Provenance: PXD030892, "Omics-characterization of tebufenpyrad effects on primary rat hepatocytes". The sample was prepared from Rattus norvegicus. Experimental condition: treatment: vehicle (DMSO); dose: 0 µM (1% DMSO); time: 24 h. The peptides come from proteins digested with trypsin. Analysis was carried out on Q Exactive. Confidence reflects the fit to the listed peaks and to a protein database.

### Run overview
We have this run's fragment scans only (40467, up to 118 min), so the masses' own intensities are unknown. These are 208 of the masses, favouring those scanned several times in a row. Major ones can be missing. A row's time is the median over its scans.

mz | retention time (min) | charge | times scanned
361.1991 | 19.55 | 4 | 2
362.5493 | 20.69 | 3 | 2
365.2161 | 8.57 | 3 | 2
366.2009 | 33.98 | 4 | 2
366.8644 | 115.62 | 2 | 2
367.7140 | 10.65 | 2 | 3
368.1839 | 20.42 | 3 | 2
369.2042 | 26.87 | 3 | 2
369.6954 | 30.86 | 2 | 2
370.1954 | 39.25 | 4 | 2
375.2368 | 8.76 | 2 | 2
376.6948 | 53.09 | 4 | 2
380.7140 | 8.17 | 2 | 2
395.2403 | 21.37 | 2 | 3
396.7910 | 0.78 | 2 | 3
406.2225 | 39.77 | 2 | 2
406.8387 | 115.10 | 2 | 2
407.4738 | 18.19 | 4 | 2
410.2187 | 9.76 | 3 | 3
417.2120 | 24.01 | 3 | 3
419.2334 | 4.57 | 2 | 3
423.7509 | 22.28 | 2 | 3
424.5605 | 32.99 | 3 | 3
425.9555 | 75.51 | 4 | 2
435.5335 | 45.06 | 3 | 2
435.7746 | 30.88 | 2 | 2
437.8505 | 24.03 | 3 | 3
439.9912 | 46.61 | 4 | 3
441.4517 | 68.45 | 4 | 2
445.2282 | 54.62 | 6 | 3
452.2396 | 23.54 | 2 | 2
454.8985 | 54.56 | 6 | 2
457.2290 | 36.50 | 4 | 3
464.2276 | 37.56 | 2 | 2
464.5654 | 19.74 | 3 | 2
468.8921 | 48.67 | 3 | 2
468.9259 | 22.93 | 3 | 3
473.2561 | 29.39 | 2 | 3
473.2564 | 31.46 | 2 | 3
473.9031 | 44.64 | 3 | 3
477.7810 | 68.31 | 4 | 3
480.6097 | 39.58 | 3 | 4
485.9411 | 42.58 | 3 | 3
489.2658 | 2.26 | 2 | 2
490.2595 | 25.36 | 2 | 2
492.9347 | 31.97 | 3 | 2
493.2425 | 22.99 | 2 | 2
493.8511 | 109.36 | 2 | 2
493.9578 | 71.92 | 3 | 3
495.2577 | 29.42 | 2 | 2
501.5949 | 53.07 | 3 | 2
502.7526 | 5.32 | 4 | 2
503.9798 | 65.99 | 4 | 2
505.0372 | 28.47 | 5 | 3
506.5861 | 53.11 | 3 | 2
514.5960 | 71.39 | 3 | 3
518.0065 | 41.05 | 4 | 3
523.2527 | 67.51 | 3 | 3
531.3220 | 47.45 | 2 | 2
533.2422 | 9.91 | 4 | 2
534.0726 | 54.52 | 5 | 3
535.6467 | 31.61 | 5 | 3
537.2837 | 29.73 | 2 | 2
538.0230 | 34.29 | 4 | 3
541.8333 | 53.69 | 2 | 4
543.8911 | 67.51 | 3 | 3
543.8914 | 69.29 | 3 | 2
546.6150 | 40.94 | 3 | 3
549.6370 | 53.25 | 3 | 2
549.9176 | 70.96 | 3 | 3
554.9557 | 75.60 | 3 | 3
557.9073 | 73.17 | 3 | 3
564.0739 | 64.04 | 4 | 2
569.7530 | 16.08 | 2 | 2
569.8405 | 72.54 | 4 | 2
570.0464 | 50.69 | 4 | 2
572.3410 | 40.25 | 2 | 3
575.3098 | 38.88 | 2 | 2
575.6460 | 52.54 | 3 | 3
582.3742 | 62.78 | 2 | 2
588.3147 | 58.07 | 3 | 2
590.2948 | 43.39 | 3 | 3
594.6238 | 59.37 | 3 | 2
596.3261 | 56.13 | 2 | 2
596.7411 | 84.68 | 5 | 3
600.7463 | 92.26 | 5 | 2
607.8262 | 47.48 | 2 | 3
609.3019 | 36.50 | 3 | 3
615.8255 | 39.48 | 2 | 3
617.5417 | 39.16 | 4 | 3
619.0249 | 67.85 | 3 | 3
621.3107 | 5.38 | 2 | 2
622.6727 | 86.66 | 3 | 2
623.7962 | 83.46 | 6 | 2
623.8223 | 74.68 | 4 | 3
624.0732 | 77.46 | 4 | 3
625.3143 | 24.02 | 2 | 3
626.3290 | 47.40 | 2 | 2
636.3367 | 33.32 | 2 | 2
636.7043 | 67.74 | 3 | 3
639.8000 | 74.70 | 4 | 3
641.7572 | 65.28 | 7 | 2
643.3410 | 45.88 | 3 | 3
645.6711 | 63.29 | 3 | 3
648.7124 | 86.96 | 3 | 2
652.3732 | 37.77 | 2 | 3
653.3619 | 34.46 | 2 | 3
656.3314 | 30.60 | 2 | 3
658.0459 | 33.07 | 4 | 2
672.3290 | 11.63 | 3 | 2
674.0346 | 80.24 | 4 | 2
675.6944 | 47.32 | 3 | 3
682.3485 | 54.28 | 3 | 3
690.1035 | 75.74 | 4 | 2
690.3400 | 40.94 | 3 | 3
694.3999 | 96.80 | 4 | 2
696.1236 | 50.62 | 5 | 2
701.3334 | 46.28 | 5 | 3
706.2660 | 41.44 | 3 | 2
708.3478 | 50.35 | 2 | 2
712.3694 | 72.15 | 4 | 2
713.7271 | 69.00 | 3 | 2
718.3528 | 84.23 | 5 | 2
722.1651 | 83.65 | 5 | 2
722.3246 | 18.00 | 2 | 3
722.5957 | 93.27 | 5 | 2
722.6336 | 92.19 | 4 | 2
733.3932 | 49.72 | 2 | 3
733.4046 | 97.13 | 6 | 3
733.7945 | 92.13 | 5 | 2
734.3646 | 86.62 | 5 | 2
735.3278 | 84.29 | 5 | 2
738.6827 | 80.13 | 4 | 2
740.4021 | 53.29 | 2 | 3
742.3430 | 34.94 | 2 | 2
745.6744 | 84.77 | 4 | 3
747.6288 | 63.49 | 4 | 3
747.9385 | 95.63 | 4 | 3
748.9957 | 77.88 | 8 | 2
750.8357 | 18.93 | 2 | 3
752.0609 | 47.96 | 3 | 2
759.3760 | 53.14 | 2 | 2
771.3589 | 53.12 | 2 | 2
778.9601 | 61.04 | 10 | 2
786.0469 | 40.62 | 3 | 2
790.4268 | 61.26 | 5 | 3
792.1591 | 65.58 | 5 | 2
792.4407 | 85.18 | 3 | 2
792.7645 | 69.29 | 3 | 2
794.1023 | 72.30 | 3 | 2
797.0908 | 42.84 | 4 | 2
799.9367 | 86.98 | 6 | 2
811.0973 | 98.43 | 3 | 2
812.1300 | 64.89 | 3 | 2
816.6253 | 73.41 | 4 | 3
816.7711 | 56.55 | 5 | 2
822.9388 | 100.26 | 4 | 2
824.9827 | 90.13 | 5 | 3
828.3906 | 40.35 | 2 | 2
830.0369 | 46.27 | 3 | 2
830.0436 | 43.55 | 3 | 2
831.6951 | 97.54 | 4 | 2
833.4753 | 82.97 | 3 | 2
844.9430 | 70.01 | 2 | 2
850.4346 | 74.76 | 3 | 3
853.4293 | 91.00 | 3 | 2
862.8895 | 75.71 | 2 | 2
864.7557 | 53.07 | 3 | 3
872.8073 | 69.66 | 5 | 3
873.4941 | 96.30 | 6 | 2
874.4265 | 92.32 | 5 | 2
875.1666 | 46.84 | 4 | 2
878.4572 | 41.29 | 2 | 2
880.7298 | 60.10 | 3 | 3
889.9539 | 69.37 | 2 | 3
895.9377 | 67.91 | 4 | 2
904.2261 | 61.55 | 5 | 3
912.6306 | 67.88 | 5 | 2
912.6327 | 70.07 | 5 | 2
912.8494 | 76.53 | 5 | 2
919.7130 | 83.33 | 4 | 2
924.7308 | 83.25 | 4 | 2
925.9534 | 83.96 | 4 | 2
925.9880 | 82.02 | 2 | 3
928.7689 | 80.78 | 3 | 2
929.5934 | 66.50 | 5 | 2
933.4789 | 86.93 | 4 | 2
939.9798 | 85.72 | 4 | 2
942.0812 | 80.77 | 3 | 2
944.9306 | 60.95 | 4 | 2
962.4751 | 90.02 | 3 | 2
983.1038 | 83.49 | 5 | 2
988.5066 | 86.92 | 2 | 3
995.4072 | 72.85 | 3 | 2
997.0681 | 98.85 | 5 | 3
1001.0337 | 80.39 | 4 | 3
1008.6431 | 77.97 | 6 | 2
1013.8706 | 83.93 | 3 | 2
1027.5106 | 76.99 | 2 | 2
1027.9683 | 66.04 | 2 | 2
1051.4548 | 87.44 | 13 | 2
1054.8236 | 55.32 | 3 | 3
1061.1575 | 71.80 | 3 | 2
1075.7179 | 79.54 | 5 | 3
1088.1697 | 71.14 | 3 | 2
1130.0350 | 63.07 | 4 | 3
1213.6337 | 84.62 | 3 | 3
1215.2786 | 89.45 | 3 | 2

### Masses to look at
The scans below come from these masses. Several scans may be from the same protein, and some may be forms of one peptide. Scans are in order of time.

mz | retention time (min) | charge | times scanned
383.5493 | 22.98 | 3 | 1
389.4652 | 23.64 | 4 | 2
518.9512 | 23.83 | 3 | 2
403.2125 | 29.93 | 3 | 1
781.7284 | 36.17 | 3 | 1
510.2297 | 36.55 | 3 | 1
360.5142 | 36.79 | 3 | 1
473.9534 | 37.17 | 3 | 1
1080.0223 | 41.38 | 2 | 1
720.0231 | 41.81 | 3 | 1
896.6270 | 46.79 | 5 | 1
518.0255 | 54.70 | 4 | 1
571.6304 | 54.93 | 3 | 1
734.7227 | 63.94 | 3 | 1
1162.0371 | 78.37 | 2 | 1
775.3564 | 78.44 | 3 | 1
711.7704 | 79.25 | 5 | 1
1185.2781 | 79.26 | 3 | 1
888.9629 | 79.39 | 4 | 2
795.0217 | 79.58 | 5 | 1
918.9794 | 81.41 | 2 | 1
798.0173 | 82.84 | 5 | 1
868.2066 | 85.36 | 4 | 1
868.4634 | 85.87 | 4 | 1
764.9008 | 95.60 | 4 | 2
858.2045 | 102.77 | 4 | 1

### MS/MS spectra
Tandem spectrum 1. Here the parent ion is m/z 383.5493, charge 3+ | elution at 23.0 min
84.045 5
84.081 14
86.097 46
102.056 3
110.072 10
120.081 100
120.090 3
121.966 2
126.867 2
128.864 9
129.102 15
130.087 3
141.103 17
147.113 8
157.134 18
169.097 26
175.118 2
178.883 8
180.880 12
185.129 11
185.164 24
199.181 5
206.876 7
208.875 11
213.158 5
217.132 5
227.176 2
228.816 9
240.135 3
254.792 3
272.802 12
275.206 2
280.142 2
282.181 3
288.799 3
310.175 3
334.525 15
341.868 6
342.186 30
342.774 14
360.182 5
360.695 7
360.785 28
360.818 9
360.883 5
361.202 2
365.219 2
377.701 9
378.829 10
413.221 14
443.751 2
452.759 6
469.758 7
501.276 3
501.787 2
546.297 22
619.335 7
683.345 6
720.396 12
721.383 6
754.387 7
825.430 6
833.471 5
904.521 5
Top candidate: FPALTSEQKK
Conf.: 99%
From: Fructose-bisphosphate aldolase B (Aldob, P00884)
Fragment matches:
84.045 5 immonium E-H2O
84.081 14 immonium K-NH3
86.097 46 immonium L/I
102.056 3 immonium E
110.072 10 ?
120.081 100 immonium F
120.090 3 ?
121.966 2 ?
126.867 2 ?
128.864 9 ?
129.102 15 y(1)-H2O
130.087 3 y(1)-NH3
141.103 17 ?
147.113 8 y(1)
157.134 18 ?
169.097 26 ?
175.118 2 ?
178.883 8 ?
180.880 12 ?
185.129 11 ?
185.164 24 ?
199.181 5 ?
206.876 7 ?
208.875 11 ?
213.158 5 ?
217.132 5 a(2)
227.176 2 ?
228.816 9 ?
240.135 3 ?
254.792 3 ?
272.802 12 ?
275.206 2 y(2)
280.142 2 ?
282.181 3 internal-PAL
288.799 3 ?
310.175 3 y(5)++
334.525 15 y(9)+++
341.868 6 ?
342.186 30 ?
342.774 14 ?
360.182 5 ?
360.695 7 y(6)++
360.785 28 ?
360.818 9 ?
360.883 5 ?
361.202 2 ?
365.219 2 ?
377.701 9 ?
378.829 10 ?
413.221 14 ?
443.751 2 y(8)-H2O++
452.759 6 y(8)++
469.758 7 ?
501.276 3 y(9)++
501.787 2 ?
546.297 22 ?
619.335 7 y(5)
683.345 6 ?
720.396 12 y(6)
721.383 6 ?
754.387 7 ?
825.430 6 ?
833.471 5 y(7)
904.521 5 y(8)

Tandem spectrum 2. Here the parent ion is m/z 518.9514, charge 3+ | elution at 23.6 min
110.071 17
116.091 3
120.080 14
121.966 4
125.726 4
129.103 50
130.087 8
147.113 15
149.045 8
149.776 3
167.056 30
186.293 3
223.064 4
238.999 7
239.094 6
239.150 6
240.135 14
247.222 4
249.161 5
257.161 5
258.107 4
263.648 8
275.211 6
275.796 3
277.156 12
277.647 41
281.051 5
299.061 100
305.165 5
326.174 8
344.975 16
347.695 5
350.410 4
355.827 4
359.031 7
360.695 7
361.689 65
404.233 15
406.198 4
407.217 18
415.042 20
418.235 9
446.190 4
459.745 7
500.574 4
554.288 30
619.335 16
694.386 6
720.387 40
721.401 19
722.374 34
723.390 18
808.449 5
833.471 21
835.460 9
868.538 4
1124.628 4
Compared with scan 1, this peptide measures about 406.21 Da heavier. Recurring here: scan 1's y(1), y(2), y(5), y(6), y(6)++ and y(7).
Top candidate: [Acetyl]-AHRFPALTSEQKK
Conf.: 99%
From: Fructose-bisphosphate aldolase B (Aldob, P00884)
Fragment matches:
110.071 17 immonium H
116.091 3 ?
120.080 14 immonium F
121.966 4 ?
125.726 4 ?
129.103 50 y(1)-H2O
130.087 8 y(1)-NH3
147.113 15 y(1)
149.045 8 ?
149.776 3 ?
167.056 30 ?
186.293 3 ?
223.064 4 ?
238.999 7 ?
239.094 6 ?
239.150 6 ?
240.135 14 ?
247.222 4 ?
249.161 5 ?
257.161 5 internal-QK
258.107 4 ?
263.648 8 ?
275.211 6 y(2)
275.796 3 ?
277.156 12 ?
277.647 41 b(4)++
281.051 5 ?
299.061 100 ?
305.165 5 ?
326.174 8 b(5)++
344.975 16 ?
347.695 5 ?
350.410 4 ?
355.827 4 ?
359.031 7 ?
360.695 7 y(6)++
361.689 65 b(6)++
404.233 15 ?
406.198 4 ?
407.217 18 b(3)
415.042 20 ?
418.235 9 b(7)++
446.190 4 internal-TSEQ
459.745 7 b(8)-H2O++
500.574 4 ?
554.288 30 b(4)
619.335 16 y(5)
694.386 6 ?
720.387 40 y(6)
721.401 19 y(12)++
722.374 34 b(6)
723.390 18 ?
808.449 5 ?
833.471 21 y(7)
835.460 9 b(7)
868.538 4 ?
1124.628 4 ?

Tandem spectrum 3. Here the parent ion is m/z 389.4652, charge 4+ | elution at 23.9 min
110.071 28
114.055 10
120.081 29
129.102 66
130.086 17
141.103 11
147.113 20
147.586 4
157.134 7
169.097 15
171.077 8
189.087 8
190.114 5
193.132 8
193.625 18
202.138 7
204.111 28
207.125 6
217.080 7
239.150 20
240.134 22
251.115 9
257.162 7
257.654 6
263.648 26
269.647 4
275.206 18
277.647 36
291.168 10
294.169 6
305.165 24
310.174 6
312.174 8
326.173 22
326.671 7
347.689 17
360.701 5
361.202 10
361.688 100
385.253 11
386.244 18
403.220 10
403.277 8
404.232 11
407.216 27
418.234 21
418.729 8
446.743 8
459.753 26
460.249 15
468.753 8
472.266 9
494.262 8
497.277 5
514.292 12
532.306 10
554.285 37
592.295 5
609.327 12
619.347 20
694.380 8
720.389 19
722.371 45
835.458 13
Same neutral mass as scan 2, at another charge and at about the same time. Recurring here: scan 2's b(6)++, b(7), b(7)++, y(1), y(2), y(5), y(6) and y(6)++.
Top candidate: [Acetyl]-AHRFPALTSEQKK
Conf.: 99%
From: Fructose-bisphosphate aldolase B (Aldob, P00884)
Fragment matches:
110.071 28 immonium H
114.055 10 b(1)
120.081 29 immonium F
129.102 66 y(1)-H2O
130.086 17 y(1)-NH3
141.103 11 internal-PA-CO
147.113 20 y(1)
147.586 4 ?
157.134 7 ?
169.097 15 internal-PA
171.077 8 internal-TS-H2O
189.087 8 internal-TS
190.114 5 ?
193.132 8 ?
193.625 18 y(3)-NH3++
202.138 7 y(3)++
204.111 28 b(3)++
207.125 6 ?
217.080 7 internal-SE
239.150 20 ?
240.134 22 ?
251.115 9 b(2)
257.162 7 internal-QK
257.654 6 y(4)-H2O++
263.648 26 ?
269.647 4 ?
275.206 18 y(2)
277.647 36 b(4)++
291.168 10 ?
294.169 6 internal-HR
305.165 24 ?
310.174 6 y(5)++
312.174 8 ?
326.173 22 b(5)++
326.671 7 ?
347.689 17 ?
360.701 5 y(6)++
361.202 10 y(12)++++
361.688 100 b(6)++
385.253 11 ?
386.244 18 y(3)-NH3
403.220 10 ?
403.277 8 ?
404.232 11 ?
407.216 27 b(3)
418.234 21 b(7)++
418.729 8 ?
446.743 8 ?
459.753 26 b(8)-H2O++
460.249 15 b(8)-NH3++
468.753 8 b(8)++
472.266 9 internal-RFPA
494.262 8 ?
497.277 5 ?
514.292 12 y(4)-H2O
532.306 10 y(4)
554.285 37 b(4)
592.295 5 ?
609.327 12 ?
619.347 20 y(5)
694.380 8 a(6)
720.389 19 y(6)
722.371 45 b(6)
835.458 13 b(7)

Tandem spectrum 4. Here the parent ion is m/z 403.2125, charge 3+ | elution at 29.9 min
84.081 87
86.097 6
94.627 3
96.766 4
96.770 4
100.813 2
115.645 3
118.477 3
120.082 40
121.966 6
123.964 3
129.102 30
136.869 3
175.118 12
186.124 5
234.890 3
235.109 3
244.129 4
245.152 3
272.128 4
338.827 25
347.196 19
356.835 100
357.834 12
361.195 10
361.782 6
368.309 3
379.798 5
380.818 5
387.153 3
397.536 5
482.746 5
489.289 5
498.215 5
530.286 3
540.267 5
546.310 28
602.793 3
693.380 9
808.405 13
Top candidate: KDGVDFGKWR
Conf.: 99%
From: Fructose-bisphosphate aldolase B (Aldob, P00884)
Fragment matches:
84.081 87 immonium K-NH3
86.097 6 ?
94.627 3 ?
96.766 4 ?
96.770 4 ?
100.813 2 ?
115.645 3 ?
118.477 3 ?
120.082 40 immonium F
121.966 6 ?
123.964 3 ?
129.102 30 ?
136.869 3 ?
175.118 12 y(1)
186.124 5 ?
234.890 3 ?
235.109 3 ?
244.129 4 b(2)
245.152 3 y(3)++
272.128 4 ?
338.827 25 ?
347.196 19 y(5)++
356.835 100 ?
357.834 12 ?
361.195 10 y(2)
361.782 6 ?
368.309 3 ?
379.798 5 ?
380.818 5 ?
387.153 3 ?
397.536 5 prec-NH3+++
482.746 5 y(8)++
489.289 5 y(3)
498.215 5 b(5)-NH3
530.286 3 ?
540.267 5 y(9)++
546.310 28 y(4)
602.793 3 ?
693.380 9 y(5)
808.405 13 y(6)

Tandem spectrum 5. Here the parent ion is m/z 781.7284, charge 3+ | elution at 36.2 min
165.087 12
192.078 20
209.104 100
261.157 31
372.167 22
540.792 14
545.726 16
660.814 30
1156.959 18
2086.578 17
Top candidate: AHYGGFTVQTEANKYQVSVNK with an M+2 precursor
Conf.: 60%
From: Fibrinogen beta chain (Fgb, P14480), if the peptide is right
Fragment matches:
165.087 12 ?
192.078 20 ?
209.104 100 b(2)
261.157 31 y(2)
372.167 22 b(3)
540.792 14 ?
545.726 16 ?
660.814 30 ?
1156.959 18 ?
2086.578 17 ?

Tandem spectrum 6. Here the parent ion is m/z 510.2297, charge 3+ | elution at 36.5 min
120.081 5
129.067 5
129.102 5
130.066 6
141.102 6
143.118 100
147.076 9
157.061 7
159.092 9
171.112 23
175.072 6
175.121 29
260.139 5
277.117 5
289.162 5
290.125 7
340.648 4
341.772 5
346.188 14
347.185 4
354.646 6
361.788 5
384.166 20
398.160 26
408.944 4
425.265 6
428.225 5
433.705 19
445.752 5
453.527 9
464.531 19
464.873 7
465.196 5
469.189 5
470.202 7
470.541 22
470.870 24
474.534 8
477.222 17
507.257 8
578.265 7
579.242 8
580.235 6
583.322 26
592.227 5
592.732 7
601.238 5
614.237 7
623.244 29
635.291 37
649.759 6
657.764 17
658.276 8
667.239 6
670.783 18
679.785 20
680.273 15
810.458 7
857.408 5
Top candidate: GILAADESVGTMGNR + a calcium ion in place of two protons (+37.947 Da) (site open)
Conf.: 90%
From: Fructose-bisphosphate aldolase B (Aldob, P00884)
Fragment matches:
120.081 5 ?
129.067 5 ?
129.102 5 ?
130.066 6 ?
141.102 6 ?
143.118 100 a(2)
147.076 9 ?
157.061 7 ?
159.092 9 ?
171.112 23 b(2)
175.072 6 ?
175.121 29 y(1)
260.139 5 ?
277.117 5 ?
289.162 5 y(2)
290.125 7 ?
340.648 4 ?
341.772 5 ?
346.188 14 ?
347.185 4 ?
354.646 6 ?
361.788 5 ?
384.166 20 ?
398.160 26 ?
408.944 4 ?
425.265 6 ?
428.225 5 ?
433.705 19 ?
445.752 5 ?
453.527 9 y(13)+++
464.531 19 ?
464.873 7 ?
465.196 5 ?
469.189 5 ?
470.202 7 ?
470.541 22 ?
470.870 24 ?
474.534 8 ?
477.222 17 y(4)
507.257 8 ?
578.265 7 y(5)
579.242 8 b(6)
580.235 6 ?
583.322 26 ?
592.227 5 ?
592.732 7 ?
601.238 5 ?
614.237 7 y(12)-H2O++
623.244 29 y(12)++
635.291 37 y(6)
649.759 6 ?
657.764 17 ?
658.276 8 ?
667.239 6 ?
670.783 18 y(13)-H2O++
679.785 20 y(13)++
680.273 15 ?
810.458 7 ?
857.408 5 ?

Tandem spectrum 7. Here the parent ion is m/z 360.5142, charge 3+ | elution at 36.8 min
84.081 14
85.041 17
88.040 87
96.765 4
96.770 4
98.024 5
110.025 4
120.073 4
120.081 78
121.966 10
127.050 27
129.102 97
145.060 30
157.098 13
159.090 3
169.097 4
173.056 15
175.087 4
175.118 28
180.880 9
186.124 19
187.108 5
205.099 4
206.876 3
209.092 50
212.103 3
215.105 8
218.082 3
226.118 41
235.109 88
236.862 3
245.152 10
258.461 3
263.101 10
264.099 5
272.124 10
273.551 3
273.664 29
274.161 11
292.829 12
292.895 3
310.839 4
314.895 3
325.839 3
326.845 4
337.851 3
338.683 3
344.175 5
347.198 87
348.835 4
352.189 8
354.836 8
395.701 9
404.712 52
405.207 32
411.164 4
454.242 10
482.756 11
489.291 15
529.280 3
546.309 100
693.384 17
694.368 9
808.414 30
Relative to scan 4, this peptide measures about 128.09 Da lighter. Shared peaks include that scan's y(1), y(3), y(3)++, y(4), y(5), y(5)++, y(6) and y(8)++.
Top candidate: DGVDFGKWR
Conf.: 99%
From: Fructose-bisphosphate aldolase B (Aldob, P00884)
Fragment matches:
84.081 14 immonium K-NH3
85.041 17 ?
88.040 87 a(1)
96.765 4 ?
96.770 4 ?
98.024 5 ?
110.025 4 ?
120.073 4 ?
120.081 78 immonium F
121.966 10 ?
127.050 27 ?
129.102 97 internal-GV-CO
145.060 30 a(2)
157.098 13 internal-GV
159.090 3 immonium W
169.097 4 ?
173.056 15 b(2)
175.087 4 ?
175.118 28 y(1)
180.880 9 ?
186.124 19 internal-GK
187.108 5 internal-VD-CO
205.099 4 internal-FG
206.876 3 ?
209.092 50 ?
212.103 3 ?
215.105 8 internal-VD
218.082 3 ?
226.118 41 ?
235.109 88 internal-DF-CO
236.862 3 ?
245.152 10 y(3)++
258.461 3 ?
263.101 10 internal-DF
264.099 5 ?
272.124 10 b(3)
273.551 3 ?
273.664 29 y(4)++
274.161 11 ?
292.829 12 ?
292.895 3 ?
310.839 4 ?
314.895 3 ?
325.839 3 ?
326.845 4 ?
337.851 3 ?
338.683 3 y(5)-NH3++
344.175 5 y(2)-NH3
347.198 87 y(5)++
348.835 4 ?
352.189 8 ?
354.836 8 prec-NH3+++
395.701 9 y(6)-H2O++
404.712 52 y(6)++
405.207 32 ?
411.164 4 ?
454.242 10 y(7)++
482.756 11 y(8)++
489.291 15 y(3)
529.280 3 y(4)-NH3
546.309 100 y(4)
693.384 17 y(5)
694.368 9 ?
808.414 30 y(6)

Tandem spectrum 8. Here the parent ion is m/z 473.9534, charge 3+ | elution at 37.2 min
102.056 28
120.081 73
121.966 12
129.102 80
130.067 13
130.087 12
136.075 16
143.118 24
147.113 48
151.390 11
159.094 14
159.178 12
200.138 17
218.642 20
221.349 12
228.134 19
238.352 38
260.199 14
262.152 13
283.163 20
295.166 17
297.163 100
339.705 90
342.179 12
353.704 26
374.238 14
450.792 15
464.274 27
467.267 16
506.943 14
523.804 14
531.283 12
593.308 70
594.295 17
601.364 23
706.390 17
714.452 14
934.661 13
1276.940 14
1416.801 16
Top candidate: GIRHEIININLK
Conf.: 99%
From: Glutathione S-transferase omega-1 (Gsto1, Q9Z339)
Fragment matches:
102.056 28 immonium E
120.081 73 ?
121.966 12 ?
129.102 80 y(1)-H2O
130.067 13 ?
130.087 12 y(1)-NH3
136.075 16 ?
143.118 24 a(2)
147.113 48 y(1)
151.390 11 ?
159.094 14 ?
159.178 12 ?
200.138 17 internal-IN-CO
218.642 20 ?
221.349 12 ?
228.134 19 internal-IN
238.352 38 ?
260.199 14 y(2)
262.152 13 ?
283.163 20 ?
295.166 17 ?
297.163 100 b(5)++
339.705 90 ?
342.179 12 internal-NIN
353.704 26 b(6)++
374.238 14 y(3)
450.792 15 ?
464.274 27 b(4)
467.267 16 b(8)++
506.943 14 ?
523.804 14 b(9)++
531.283 12 ?
593.308 70 b(5)
594.295 17 ?
601.364 23 y(5)
706.390 17 b(6)
714.452 14 y(6)
934.661 13 ?
1276.940 14 ?
1416.801 16 ?

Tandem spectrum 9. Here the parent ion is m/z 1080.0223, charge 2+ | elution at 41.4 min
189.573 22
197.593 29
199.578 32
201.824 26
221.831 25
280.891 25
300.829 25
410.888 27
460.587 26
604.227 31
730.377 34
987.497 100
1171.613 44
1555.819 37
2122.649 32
Top candidate: ISDQC[Carbamidomethyl]PSSLAIQENAN[Deamidated]ALAR
Conf.: 30%
Next best: ISDQC[Carbamidomethyl]PSSLAIQEN[Deamidated]ANALAR (25%)
These differ only in where the modification sits.
From: Fructose-bisphosphate aldolase B (Aldob, P00884), if the peptide is right
Fragment matches (first sequence):
189.573 22 ?
197.593 29 ?
199.578 32 ?
201.824 26 ?
221.831 25 ?
280.891 25 ?
300.829 25 ?
410.888 27 ?
460.587 26 ?
604.227 31 ?
730.377 34 y(7)
987.497 100 y(9)
1171.613 44 y(11)
1555.819 37 y(15)
2122.649 32 ?

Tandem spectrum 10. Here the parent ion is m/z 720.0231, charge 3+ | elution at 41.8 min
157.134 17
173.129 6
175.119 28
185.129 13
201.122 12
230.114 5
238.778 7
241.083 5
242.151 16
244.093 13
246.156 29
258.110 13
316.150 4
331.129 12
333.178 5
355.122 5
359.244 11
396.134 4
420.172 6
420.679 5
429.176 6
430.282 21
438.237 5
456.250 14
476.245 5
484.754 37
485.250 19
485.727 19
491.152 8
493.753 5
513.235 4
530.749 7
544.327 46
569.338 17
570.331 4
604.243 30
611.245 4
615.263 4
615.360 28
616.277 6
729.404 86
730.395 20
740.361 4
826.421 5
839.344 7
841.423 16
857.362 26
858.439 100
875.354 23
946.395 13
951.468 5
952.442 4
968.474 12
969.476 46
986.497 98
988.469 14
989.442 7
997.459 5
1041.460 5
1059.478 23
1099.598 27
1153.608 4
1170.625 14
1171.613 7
Top candidate: ISDQC[Carbamidomethyl]PSSLAIQENANALAR
Conf.: 99%
From: Fructose-bisphosphate aldolase B (Aldob, P00884)
Fragment matches:
157.134 17 internal-LA-CO
173.129 6 a(2)
175.119 28 y(1)
185.129 13 internal-LA
201.122 12 b(2)
230.114 5 internal-QE-CO
238.778 7 ?
241.083 5 ?
242.151 16 internal-IQ
244.093 13 internal-DQ
246.156 29 y(2)
258.110 13 internal-QE
316.150 4 b(3)
331.129 12 ?
333.178 5 ?
355.122 5 ?
359.244 11 y(3)
396.134 4 ?
420.172 6 ?
420.679 5 ?
429.176 6 internal-ENAN
430.282 21 y(4)
438.237 5 ?
456.250 14 ?
476.245 5 ?
484.754 37 y(9)-H2O++
485.250 19 y(9)-NH3++
485.727 19 ?
491.152 8 ?
493.753 5 y(9)++
513.235 4 ?
530.749 7 ?
544.327 46 y(5)
569.338 17 ?
570.331 4 ?
604.243 30 b(5)
611.245 4 ?
615.263 4 ?
615.360 28 y(6)
616.277 6 ?
729.404 86 y(7)
730.395 20 ?
740.361 4 ?
826.421 5 ?
839.344 7 ?
841.423 16 y(8)-NH3
857.362 26 b(8)-H2O
858.439 100 y(8)
875.354 23 b(8)
946.395 13 ?
951.468 5 ?
952.442 4 ?
968.474 12 y(9)-H2O
969.476 46 y(9)-NH3
986.497 98 y(9)
988.469 14 ?
989.442 7 ?
997.459 5 ?
1041.460 5 b(10)-H2O
1059.478 23 b(10)
1099.598 27 y(10)
1153.608 4 y(11)-NH3
1170.625 14 y(11)
1171.613 7 ?

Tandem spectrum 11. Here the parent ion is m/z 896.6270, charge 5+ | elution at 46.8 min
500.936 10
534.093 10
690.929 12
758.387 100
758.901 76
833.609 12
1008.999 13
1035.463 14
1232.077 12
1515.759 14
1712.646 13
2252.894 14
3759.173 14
Top candidate: IQKLESDISAQTEYC[Carbamidomethyl]HTPC[Carbamidomethyl]TVNC[Carbamidomethyl]NIPVVSGKEC[Carbamidomethyl]EEIIR with an M+1 precursor
Conf.: 50%
From: Fibrinogen beta chain (Fgb, P14480), if the peptide is right
Fragment matches:
500.936 10 ?
534.093 10 ?
690.929 12 ?
758.387 100 y(13)++
758.901 76 ?
833.609 12 ?
1008.999 13 y(17)++
1035.463 14 ?
1232.077 12 ?
1515.759 14 y(13)
1712.646 13 ?
2252.894 14 ?
3759.173 14 ?

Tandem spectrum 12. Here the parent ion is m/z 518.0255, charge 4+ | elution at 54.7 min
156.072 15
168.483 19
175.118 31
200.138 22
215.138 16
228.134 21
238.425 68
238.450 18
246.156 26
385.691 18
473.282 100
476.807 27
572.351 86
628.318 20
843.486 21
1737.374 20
Top candidate: NIKHN[Deamidated]GNITFDEIVNIAR
Conf.: 70%
Next best: NIKHNGN[Deamidated]ITFDEIVNIAR (15%); N[Deamidated]IKHNGNITFDEIVNIAR (5%)
From: Large ribosomal subunit protein uL11 (Rpl12, P23358)
Fragment matches (first sequence):
156.072 15 ?
168.483 19 ?
175.118 31 y(1)
200.138 22 a(2)
215.138 16 internal-IT
228.134 21 b(2)
238.425 68 ?
238.450 18 ?
246.156 26 y(2)
385.691 18 ?
473.282 100 y(4)
476.807 27 ?
572.351 86 y(5)
628.318 20 ?
843.486 21 ?
1737.374 20 ?

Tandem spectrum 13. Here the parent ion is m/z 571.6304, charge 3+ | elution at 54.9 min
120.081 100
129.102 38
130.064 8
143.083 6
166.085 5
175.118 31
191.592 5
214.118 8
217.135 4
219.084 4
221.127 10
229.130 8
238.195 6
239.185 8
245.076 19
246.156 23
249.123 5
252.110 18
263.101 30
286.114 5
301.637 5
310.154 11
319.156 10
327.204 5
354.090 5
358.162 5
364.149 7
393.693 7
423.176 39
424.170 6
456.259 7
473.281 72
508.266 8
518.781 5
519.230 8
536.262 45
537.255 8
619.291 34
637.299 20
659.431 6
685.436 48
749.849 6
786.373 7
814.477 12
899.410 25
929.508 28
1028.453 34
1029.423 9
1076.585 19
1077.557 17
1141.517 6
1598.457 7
Top candidate: HNGNITFDEIVNIAR
Conf.: 99%
From: Large ribosomal subunit protein uL11 (Rpl12, P23358)
Fragment matches:
120.081 100 immonium F
129.102 38 ?
130.064 8 ?
143.083 6 ?
166.085 5 ?
175.118 31 y(1)
191.592 5 ?
214.118 8 internal-VN
217.135 4 ?
219.084 4 ?
221.127 10 internal-TF-CO
229.130 8 y(2)-NH3
238.195 6 ?
239.185 8 ?
245.076 19 internal-DE
246.156 23 y(2)
249.123 5 internal-TF
252.110 18 b(2)
263.101 30 internal-FD
286.114 5 internal-NGN
301.637 5 ?
310.154 11 b(6)-H2O++
319.156 10 b(6)++
327.204 5 internal-IVN
354.090 5 ?
358.162 5 internal-DEI
364.149 7 internal-TFD
393.693 7 ?
423.176 39 b(4)
424.170 6 ?
456.259 7 y(4)-NH3
473.281 72 y(4)
508.266 8 a(5)
518.781 5 ?
519.230 8 b(5)-NH3
536.262 45 b(5)
537.255 8 ?
619.291 34 b(6)-H2O
637.299 20 b(6)
659.431 6 ?
685.436 48 y(6)
749.849 6 ?
786.373 7 ?
814.477 12 y(7)
899.410 25 b(8)
929.508 28 y(8)
1028.453 34 b(9)
1029.423 9 ?
1076.585 19 y(9)
1077.557 17 ?
1141.517 6 b(10)
1598.457 7 ?

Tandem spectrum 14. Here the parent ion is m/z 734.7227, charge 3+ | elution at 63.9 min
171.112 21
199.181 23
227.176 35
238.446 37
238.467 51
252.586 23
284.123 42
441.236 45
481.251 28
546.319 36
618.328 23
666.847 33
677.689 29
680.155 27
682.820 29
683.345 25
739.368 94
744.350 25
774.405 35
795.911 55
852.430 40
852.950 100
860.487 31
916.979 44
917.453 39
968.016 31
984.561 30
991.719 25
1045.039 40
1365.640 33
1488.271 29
Top candidate: IGPTELLIEMEDWKGDKVK with an M+1 precursor
Conf.: 90%
From: Fibrinogen beta chain (Fgb, P14480)
Fragment matches:
171.112 21 b(2)
199.181 23 ?
227.176 35 ?
238.446 37 ?
238.467 51 ?
252.586 23 ?
284.123 42 ?
441.236 45 internal-PTEL
481.251 28 ?
546.319 36 y(5)
618.328 23 ?
666.847 33 ?
677.689 29 ?
680.155 27 ?
682.820 29 y(11)++
683.345 25 ?
739.368 94 y(12)++
744.350 25 ?
774.405 35 ?
795.911 55 y(13)++
852.430 40 ?
852.950 100 ?
860.487 31 y(7)
916.979 44 y(15)++
917.453 39 ?
968.016 31 ?
984.561 30 ?
991.719 25 ?
1045.039 40 ?
1365.640 33 ?
1488.271 29 ?

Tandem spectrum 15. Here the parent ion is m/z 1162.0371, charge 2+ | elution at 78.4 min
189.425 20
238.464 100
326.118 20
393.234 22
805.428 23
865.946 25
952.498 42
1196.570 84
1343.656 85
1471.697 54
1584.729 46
Top candidate: YGMNC[Carbamidomethyl]LIQFEDFANLNAFR
Conf.: 90%
From: NADP-dependent malic enzyme (Me1, P13697)
Fragment matches:
189.425 20 ?
238.464 100 ?
326.118 20 ?
393.234 22 ?
805.428 23 y(7)
865.946 25 ?
952.498 42 y(8)
1196.570 84 y(10)
1343.656 85 y(11)
1471.697 54 y(12)
1584.729 46 ?

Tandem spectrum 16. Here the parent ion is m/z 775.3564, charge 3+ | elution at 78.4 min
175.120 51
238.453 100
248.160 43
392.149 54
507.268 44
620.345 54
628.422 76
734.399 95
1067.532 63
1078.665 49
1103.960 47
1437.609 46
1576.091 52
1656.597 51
Top candidate: YGMN[Deamidated]C[Carbamidomethyl]LIQFEDFANLNAFR
Conf.: 45%
Next best: YGMNC[Carbamidomethyl]LIQFEDFANLNAFR with an M+1 precursor (30%); YGMNC[Carbamidomethyl]LIQ[Deamidated]FEDFANLNAFR (15%)
The extra dalton could be deamidation or an isotope peak.
From: NADP-dependent malic enzyme (Me1, P13697)
Fragment matches (first sequence):
175.120 51 y(1)
238.453 100 ?
248.160 43 ?
392.149 54 internal-FED
507.268 44 y(4)
620.345 54 y(5)
628.422 76 ?
734.399 95 y(6)
1067.532 63 y(9)
1078.665 49 ?
1103.960 47 ?
1437.609 46 ?
1576.091 52 ?
1656.597 51 ?

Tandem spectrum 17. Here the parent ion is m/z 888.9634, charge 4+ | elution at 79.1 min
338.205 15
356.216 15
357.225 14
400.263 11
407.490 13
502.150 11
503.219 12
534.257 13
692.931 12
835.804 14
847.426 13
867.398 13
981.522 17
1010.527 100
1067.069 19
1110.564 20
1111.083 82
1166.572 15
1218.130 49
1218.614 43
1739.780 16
Top candidate: ELLFSVDNSISQSIGGVILFHETLYQKDSQGK
Conf.: 60%
From: Fructose-bisphosphate aldolase B (Aldob, P00884), if the peptide is right
Fragment matches:
338.205 15 b(3)-H2O
356.216 15 b(3)
357.225 14 ?
400.263 11 ?
407.490 13 ?
502.150 11 ?
503.219 12 ?
534.257 13 y(5)
692.931 12 ?
835.804 14 ?
847.426 13 y(14)++
867.398 13 ?
981.522 17 ?
1010.527 100 y(18)++
1067.069 19 y(19)++
1110.564 20 ?
1111.083 82 ?
1166.572 15 ?
1218.130 49 y(22)++
1218.614 43 ?
1739.780 16 ?

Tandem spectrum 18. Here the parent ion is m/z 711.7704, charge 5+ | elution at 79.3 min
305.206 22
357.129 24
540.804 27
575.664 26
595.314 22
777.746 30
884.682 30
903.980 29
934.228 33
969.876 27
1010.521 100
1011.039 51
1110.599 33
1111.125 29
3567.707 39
Top candidate: ELLFSVDNSISQSIGGVILFHETLYQKDSQGK with an M+2 precursor
Conf.: 50%
Next best: ELLFSVDN[Deamidated]SISQSIGGVILFHETLYQKDSQGK with an M+1 precursor (5%)
The extra dalton could be deamidation or an isotope peak.
From: Fructose-bisphosphate aldolase B (Aldob, P00884), if the peptide is right
Fragment matches (first sequence):
305.206 22 ?
357.129 24 ?
540.804 27 ?
575.664 26 ?
595.314 22 ?
777.746 30 ?
884.682 30 ?
903.980 29 y(15)++
934.228 33 ?
969.876 27 ?
1010.521 100 y(18)++
1011.039 51 ?
1110.599 33 y(20)++
1111.125 29 ?
3567.707 39 ?

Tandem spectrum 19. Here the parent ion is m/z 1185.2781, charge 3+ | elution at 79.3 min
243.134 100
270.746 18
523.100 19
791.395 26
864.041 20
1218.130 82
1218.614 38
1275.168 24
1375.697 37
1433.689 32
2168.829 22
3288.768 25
Top candidate: ELLFSVDNSISQSIGGVILFHETLYQKDSQGK with an M+1 precursor
Conf.: 25%
Next best: ELLFSVDN[Deamidated]SISQSIGGVILFHETLYQKDSQGK (20%); ELLFSVDNSISQ[Deamidated]SIGGVILFHETLYQKDSQGK (10%)
From: Fructose-bisphosphate aldolase B (Aldob, P00884), if the peptide is right
Fragment matches (first sequence):
243.134 100 b(2)
270.746 18 ?
523.100 19 ?
791.395 26 ?
864.041 20 ?
1218.130 82 y(22)++
1218.614 38 ?
1275.168 24 ?
1375.697 37 ?
1433.689 32 y(12)
2168.829 22 ?
3288.768 25 ?

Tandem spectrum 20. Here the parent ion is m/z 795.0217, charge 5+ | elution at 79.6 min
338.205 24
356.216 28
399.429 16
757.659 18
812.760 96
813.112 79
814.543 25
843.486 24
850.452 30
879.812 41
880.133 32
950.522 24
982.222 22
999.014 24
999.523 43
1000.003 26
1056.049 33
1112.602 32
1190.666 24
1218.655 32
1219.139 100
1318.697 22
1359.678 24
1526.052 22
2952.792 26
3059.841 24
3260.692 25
Top candidate: ELLFSVDNSISQSIGGVILFHETLYQKDSQGKLFR with an M+2 precursor
Conf.: 40%
Next best: ELLFSVDNSISQSIGGVILFHETLYQ[Deamidated]KDSQGKLFR with an M+1 precursor (5%); ELLFSVDNSISQSIGGVILFHETLYQKDSQ[Deamidated]GKLFR with an M+1 precursor (5%)
The extra dalton could be deamidation or an isotope peak.
From: Fructose-bisphosphate aldolase B (Aldob, P00884), if the peptide is right
Fragment matches (first sequence):
338.205 24 b(3)-H2O
356.216 28 b(3)
399.429 16 ?
757.659 18 ?
812.760 96 y(21)+++
813.112 79 ?
814.543 25 ?
843.486 24 ?
850.452 30 y(22)+++
879.812 41 ?
880.133 32 ?
950.522 24 y(8)
982.222 22 ?
999.014 24 y(16)++
999.523 43 y(16)++ isotope
1000.003 26 ?
1056.049 33 ?
1112.602 32 ?
1190.666 24 ?
1218.655 32 y(21)++
1219.139 100 ?
1318.697 22 y(23)++
1359.678 24 ?
1526.052 22 ?
2952.792 26 ?
3059.841 24 ?
3260.692 25 ?

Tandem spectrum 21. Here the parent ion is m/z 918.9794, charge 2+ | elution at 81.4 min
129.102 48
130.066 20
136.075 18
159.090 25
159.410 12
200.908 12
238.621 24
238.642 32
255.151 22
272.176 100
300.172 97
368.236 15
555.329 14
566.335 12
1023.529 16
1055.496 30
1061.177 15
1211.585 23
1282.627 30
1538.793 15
Top candidate: WLLAAAGVEFEENFLK
Conf.: 90%
From: Glutathione S-transferase alpha-5 (Gsta5, P46418)
Fragment matches:
129.102 48 y(1)-H2O
130.066 20 ?
136.075 18 ?
159.090 25 immonium W
159.410 12 ?
200.908 12 ?
238.621 24 ?
238.642 32 ?
255.151 22 ?
272.176 100 a(2)
300.172 97 b(2)
368.236 15 ?
555.329 14 b(5)
566.335 12 ?
1023.529 16 ?
1055.496 30 y(8)
1061.177 15 ?
1211.585 23 y(10)
1282.627 30 y(11)
1538.793 15 ?

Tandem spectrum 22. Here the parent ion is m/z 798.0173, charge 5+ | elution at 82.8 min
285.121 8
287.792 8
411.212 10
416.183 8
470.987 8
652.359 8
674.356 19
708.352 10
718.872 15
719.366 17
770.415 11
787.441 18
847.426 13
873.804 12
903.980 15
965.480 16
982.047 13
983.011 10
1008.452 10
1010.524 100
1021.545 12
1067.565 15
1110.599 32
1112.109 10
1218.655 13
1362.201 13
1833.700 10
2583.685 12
Top candidate: QFRELLFSVDNSISQSIGGVILFHETLYQKDSQGK with an M+2 precursor
Conf.: 60%
From: Fructose-bisphosphate aldolase B (Aldob, P00884), if the peptide is right
Fragment matches:
285.121 8 ?
287.792 8 ?
411.212 10 ?
416.183 8 ?
470.987 8 ?
652.359 8 ?
674.356 19 b(5)
708.352 10 y(12)-H2O++
718.872 15 b(12)++
719.366 17 ?
770.415 11 b(6)-NH3
787.441 18 b(6)
847.426 13 y(14)++
873.804 12 ?
903.980 15 y(15)++
965.480 16 ?
982.047 13 ?
983.011 10 b(17)++
1008.452 10 ?
1010.524 100 y(18)++
1021.545 12 b(8)
1067.565 15 ?
1110.599 32 y(20)++
1112.109 10 ?
1218.655 13 ?
1362.201 13 ?
1833.700 10 ?
2583.685 12 ?

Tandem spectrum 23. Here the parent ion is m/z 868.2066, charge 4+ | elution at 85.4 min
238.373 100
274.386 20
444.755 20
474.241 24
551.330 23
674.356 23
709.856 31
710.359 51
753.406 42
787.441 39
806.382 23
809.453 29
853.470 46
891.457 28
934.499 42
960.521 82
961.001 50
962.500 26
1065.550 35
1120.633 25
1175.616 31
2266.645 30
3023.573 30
Top candidate: QFRELLFSVDN[Deamidated]SISQSIGGVILFHETLYQK
Conf.: 25%
Next best: QFRELLFSVDNSISQSIGGVILFHETLYQ[Deamidated]K (15%); QFRELLFSVDNSISQ[Deamidated]SIGGVILFHETLYQK (10%); QFRELLFSVDNSISQSIGGVILFHETLYQK with an M+1 precursor (5%)
The extra dalton could be deamidation or an isotope peak.
From: Fructose-bisphosphate aldolase B (Aldob, P00884), if the peptide is right
Fragment matches (first sequence):
238.373 100 ?
274.386 20 ?
444.755 20 ?
474.241 24 ?
551.330 23 ?
674.356 23 b(5)
709.856 31 ?
710.359 51 b(12)-H2O++
753.406 42 ?
787.441 39 b(6)
806.382 23 ?
809.453 29 y(14)++
853.470 46 ?
891.457 28 ?
934.499 42 b(7)
960.521 82 y(17)++
961.001 50 ?
962.500 26 ?
1065.550 35 y(8)
1120.633 25 b(9)
1175.616 31 y(21)++
2266.645 30 ?
3023.573 30 ?

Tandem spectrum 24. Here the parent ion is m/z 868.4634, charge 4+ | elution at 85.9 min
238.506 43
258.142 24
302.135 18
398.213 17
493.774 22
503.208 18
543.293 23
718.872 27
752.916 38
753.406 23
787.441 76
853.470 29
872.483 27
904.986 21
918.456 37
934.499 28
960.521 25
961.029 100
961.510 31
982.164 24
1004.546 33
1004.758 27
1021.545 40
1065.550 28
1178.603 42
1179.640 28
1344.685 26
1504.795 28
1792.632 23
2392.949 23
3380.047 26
Top candidate: QFRELLFSVDNSISQSIGGVILFHETLYQK with an M+2 precursor
Conf.: 90%
From: Fructose-bisphosphate aldolase B (Aldob, P00884)
Fragment matches:
238.506 43 ?
258.142 24 y(2)-NH3
302.135 18 internal-SVD
398.213 17 internal-LFH
493.774 22 ?
503.208 18 ?
543.293 23 ?
718.872 27 b(12)++
752.916 38 y(13)++
753.406 23 ?
787.441 76 b(6)
853.470 29 ?
872.483 27 ?
904.986 21 ?
918.456 37 y(7)
934.499 28 b(7)
960.521 25 y(17)++
961.029 100 y(17)++ isotope
961.510 31 ?
982.164 24 ?
1004.546 33 ?
1004.758 27 ?
1021.545 40 b(8)
1065.550 28 y(8)
1178.603 42 y(9)
1179.640 28 ?
1344.685 26 b(24)++
1504.795 28 y(13)
1792.632 23 ?
2392.949 23 ?
3380.047 26 ?

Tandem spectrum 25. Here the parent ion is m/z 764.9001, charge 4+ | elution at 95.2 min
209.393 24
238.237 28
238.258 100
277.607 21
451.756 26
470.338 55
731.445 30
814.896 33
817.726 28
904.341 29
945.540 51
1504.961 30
Top candidate: ADVSLVELLYHVEEMDPGIVDNFPLLK with an M+1 precursor
Conf.: 60%
From: Glutathione S-transferase alpha-5 (Gsta5, P46418), if the peptide is right
Fragment matches:
209.393 24 ?
238.237 28 ?
238.258 100 ?
277.607 21 ?
451.756 26 ?
470.338 55 y(4)
731.445 30 y(6)
814.896 33 ?
817.726 28 ?
904.341 29 ?
945.540 51 y(8)
1504.961 30 ?

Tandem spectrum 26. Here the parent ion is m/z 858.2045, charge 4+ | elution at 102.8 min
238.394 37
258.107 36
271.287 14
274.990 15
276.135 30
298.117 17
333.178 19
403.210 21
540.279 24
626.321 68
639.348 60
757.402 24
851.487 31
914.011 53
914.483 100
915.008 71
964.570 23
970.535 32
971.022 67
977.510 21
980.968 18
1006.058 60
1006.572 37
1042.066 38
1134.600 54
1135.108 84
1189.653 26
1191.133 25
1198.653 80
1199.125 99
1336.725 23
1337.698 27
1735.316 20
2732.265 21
Top candidate: LSDQTVLFQGAGEAALGIAHLIVMAMEKEGLSK with an M+2 precursor
Conf.: 55%
From: NADP-dependent malic enzyme (Me1, P13697), if the peptide is right
Fragment matches:
238.394 37 ?
258.107 36 internal-AGE
271.287 14 ?
274.990 15 ?
276.135 30 ?
298.117 17 ?
333.178 19 ?
403.210 21 ?
540.279 24 ?
626.321 68 b(6)-H2O
639.348 60 ?
757.402 24 b(7)
851.487 31 ?
914.011 53 y(17)++
914.483 100 ?
915.008 71 ?
964.570 23 ?
970.535 32 y(18)++
971.022 67 ?
977.510 21 ?
980.968 18 ?
1006.058 60 y(19)++
1006.572 37 ?
1042.066 38 ?
1134.600 54 y(22)++
1135.108 84 y(22)++ isotope
1189.653 26 y(24)-H2O++
1191.133 25 ?
1198.653 80 y(24)++
1199.125 99 ?
1336.725 23 ?
1337.698 27 ?
1735.316 20 ?
2732.265 21 ?

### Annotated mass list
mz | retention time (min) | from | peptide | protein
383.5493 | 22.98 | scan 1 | FPALTSEQKK | Aldob
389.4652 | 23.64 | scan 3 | [Acetyl]-AHRFPALTSEQKK | Aldob
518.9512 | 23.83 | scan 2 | [Acetyl]-AHRFPALTSEQKK | Aldob
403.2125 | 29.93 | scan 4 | KDGVDFGKWR | Aldob
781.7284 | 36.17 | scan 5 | AHYGGFTVQTEANKYQVSVNK with an M+2 precursor (uncertain) | Fgb, if the peptide is right
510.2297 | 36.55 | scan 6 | GILAADESVGTMGNR with a calcium ion in place of two protons (+37.947 Da) (unlocalised) | Aldob
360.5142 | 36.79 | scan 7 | DGVDFGKWR | Aldob
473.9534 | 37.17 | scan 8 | GIRHEIININLK | Gsto1
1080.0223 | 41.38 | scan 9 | ISDQC[Carbamidomethyl]PSSLAIQENAN[Deamidated]ALAR (only a guess) | Aldob, if the peptide is right
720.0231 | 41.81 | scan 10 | ISDQC[Carbamidomethyl]PSSLAIQENANALAR | Aldob
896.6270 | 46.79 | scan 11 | IQKLESDISAQTEYC[Carbamidomethyl]HTPC[Carbamidomethyl]TVNC[Carbamidomethyl]NIPVVSGKEC[Carbamidomethyl]EEIIR with an M+1 precursor (only a guess) | Fgb, if the peptide is right
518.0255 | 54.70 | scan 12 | NIKHN[Deamidated]GNITFDEIVNIAR (uncertain) | Rpl12
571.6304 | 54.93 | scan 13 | HNGNITFDEIVNIAR | Rpl12
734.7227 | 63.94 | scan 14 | IGPTELLIEMEDWKGDKVK with an M+1 precursor | Fgb
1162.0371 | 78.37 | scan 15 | YGMNC[Carbamidomethyl]LIQFEDFANLNAFR | Me1
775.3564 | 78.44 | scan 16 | YGMN[Deamidated]C[Carbamidomethyl]LIQFEDFANLNAFR (uncertain) | Me1
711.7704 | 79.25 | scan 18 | ELLFSVDNSISQSIGGVILFHETLYQKDSQGK with an M+2 precursor (uncertain) | Aldob, if the peptide is right
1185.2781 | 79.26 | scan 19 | ELLFSVDNSISQSIGGVILFHETLYQKDSQGK with an M+1 precursor (only a guess) | Aldob, if the peptide is right
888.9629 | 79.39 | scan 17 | ELLFSVDNSISQSIGGVILFHETLYQKDSQGK (uncertain) | Aldob, if the peptide is right
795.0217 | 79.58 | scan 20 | ELLFSVDNSISQSIGGVILFHETLYQKDSQGKLFR with an M+2 precursor (only a guess) | Aldob, if the peptide is right
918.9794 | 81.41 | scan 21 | WLLAAAGVEFEENFLK | Gsta5
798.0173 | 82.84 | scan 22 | QFRELLFSVDNSISQSIGGVILFHETLYQKDSQGK with an M+2 precursor (uncertain) | Aldob, if the peptide is right
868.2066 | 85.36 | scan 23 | QFRELLFSVDN[Deamidated]SISQSIGGVILFHETLYQK (only a guess) | Aldob, if the peptide is right
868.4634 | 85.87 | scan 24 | QFRELLFSVDNSISQSIGGVILFHETLYQK with an M+2 precursor | Aldob
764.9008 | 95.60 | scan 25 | ADVSLVELLYHVEEMDPGIVDNFPLLK with an M+1 precursor (uncertain) | Gsta5, if the peptide is right
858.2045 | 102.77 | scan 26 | LSDQTVLFQGAGEAALGIAHLIVMAMEKEGLSK with an M+2 precursor (uncertain) | Me1, if the peptide is right

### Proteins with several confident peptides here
- Scans 1, 2, 3, 4, 6, 7, 10 and 24: 7 peptides of Fructose-bisphosphate aldolase B (Aldob, P00884). These scans cover residues 2-14, 29-43, 58-87, 140-149 and 154-173 of its 364 residues. Scans 9, 17, 18, 19, 20, 22 and 23 may belong here too.
- Scans 12 and 13: 2 peptides of Large ribosomal subunit protein uL11 (Rpl12, P23358). These scans cover residues 97-114 of its 165 residues.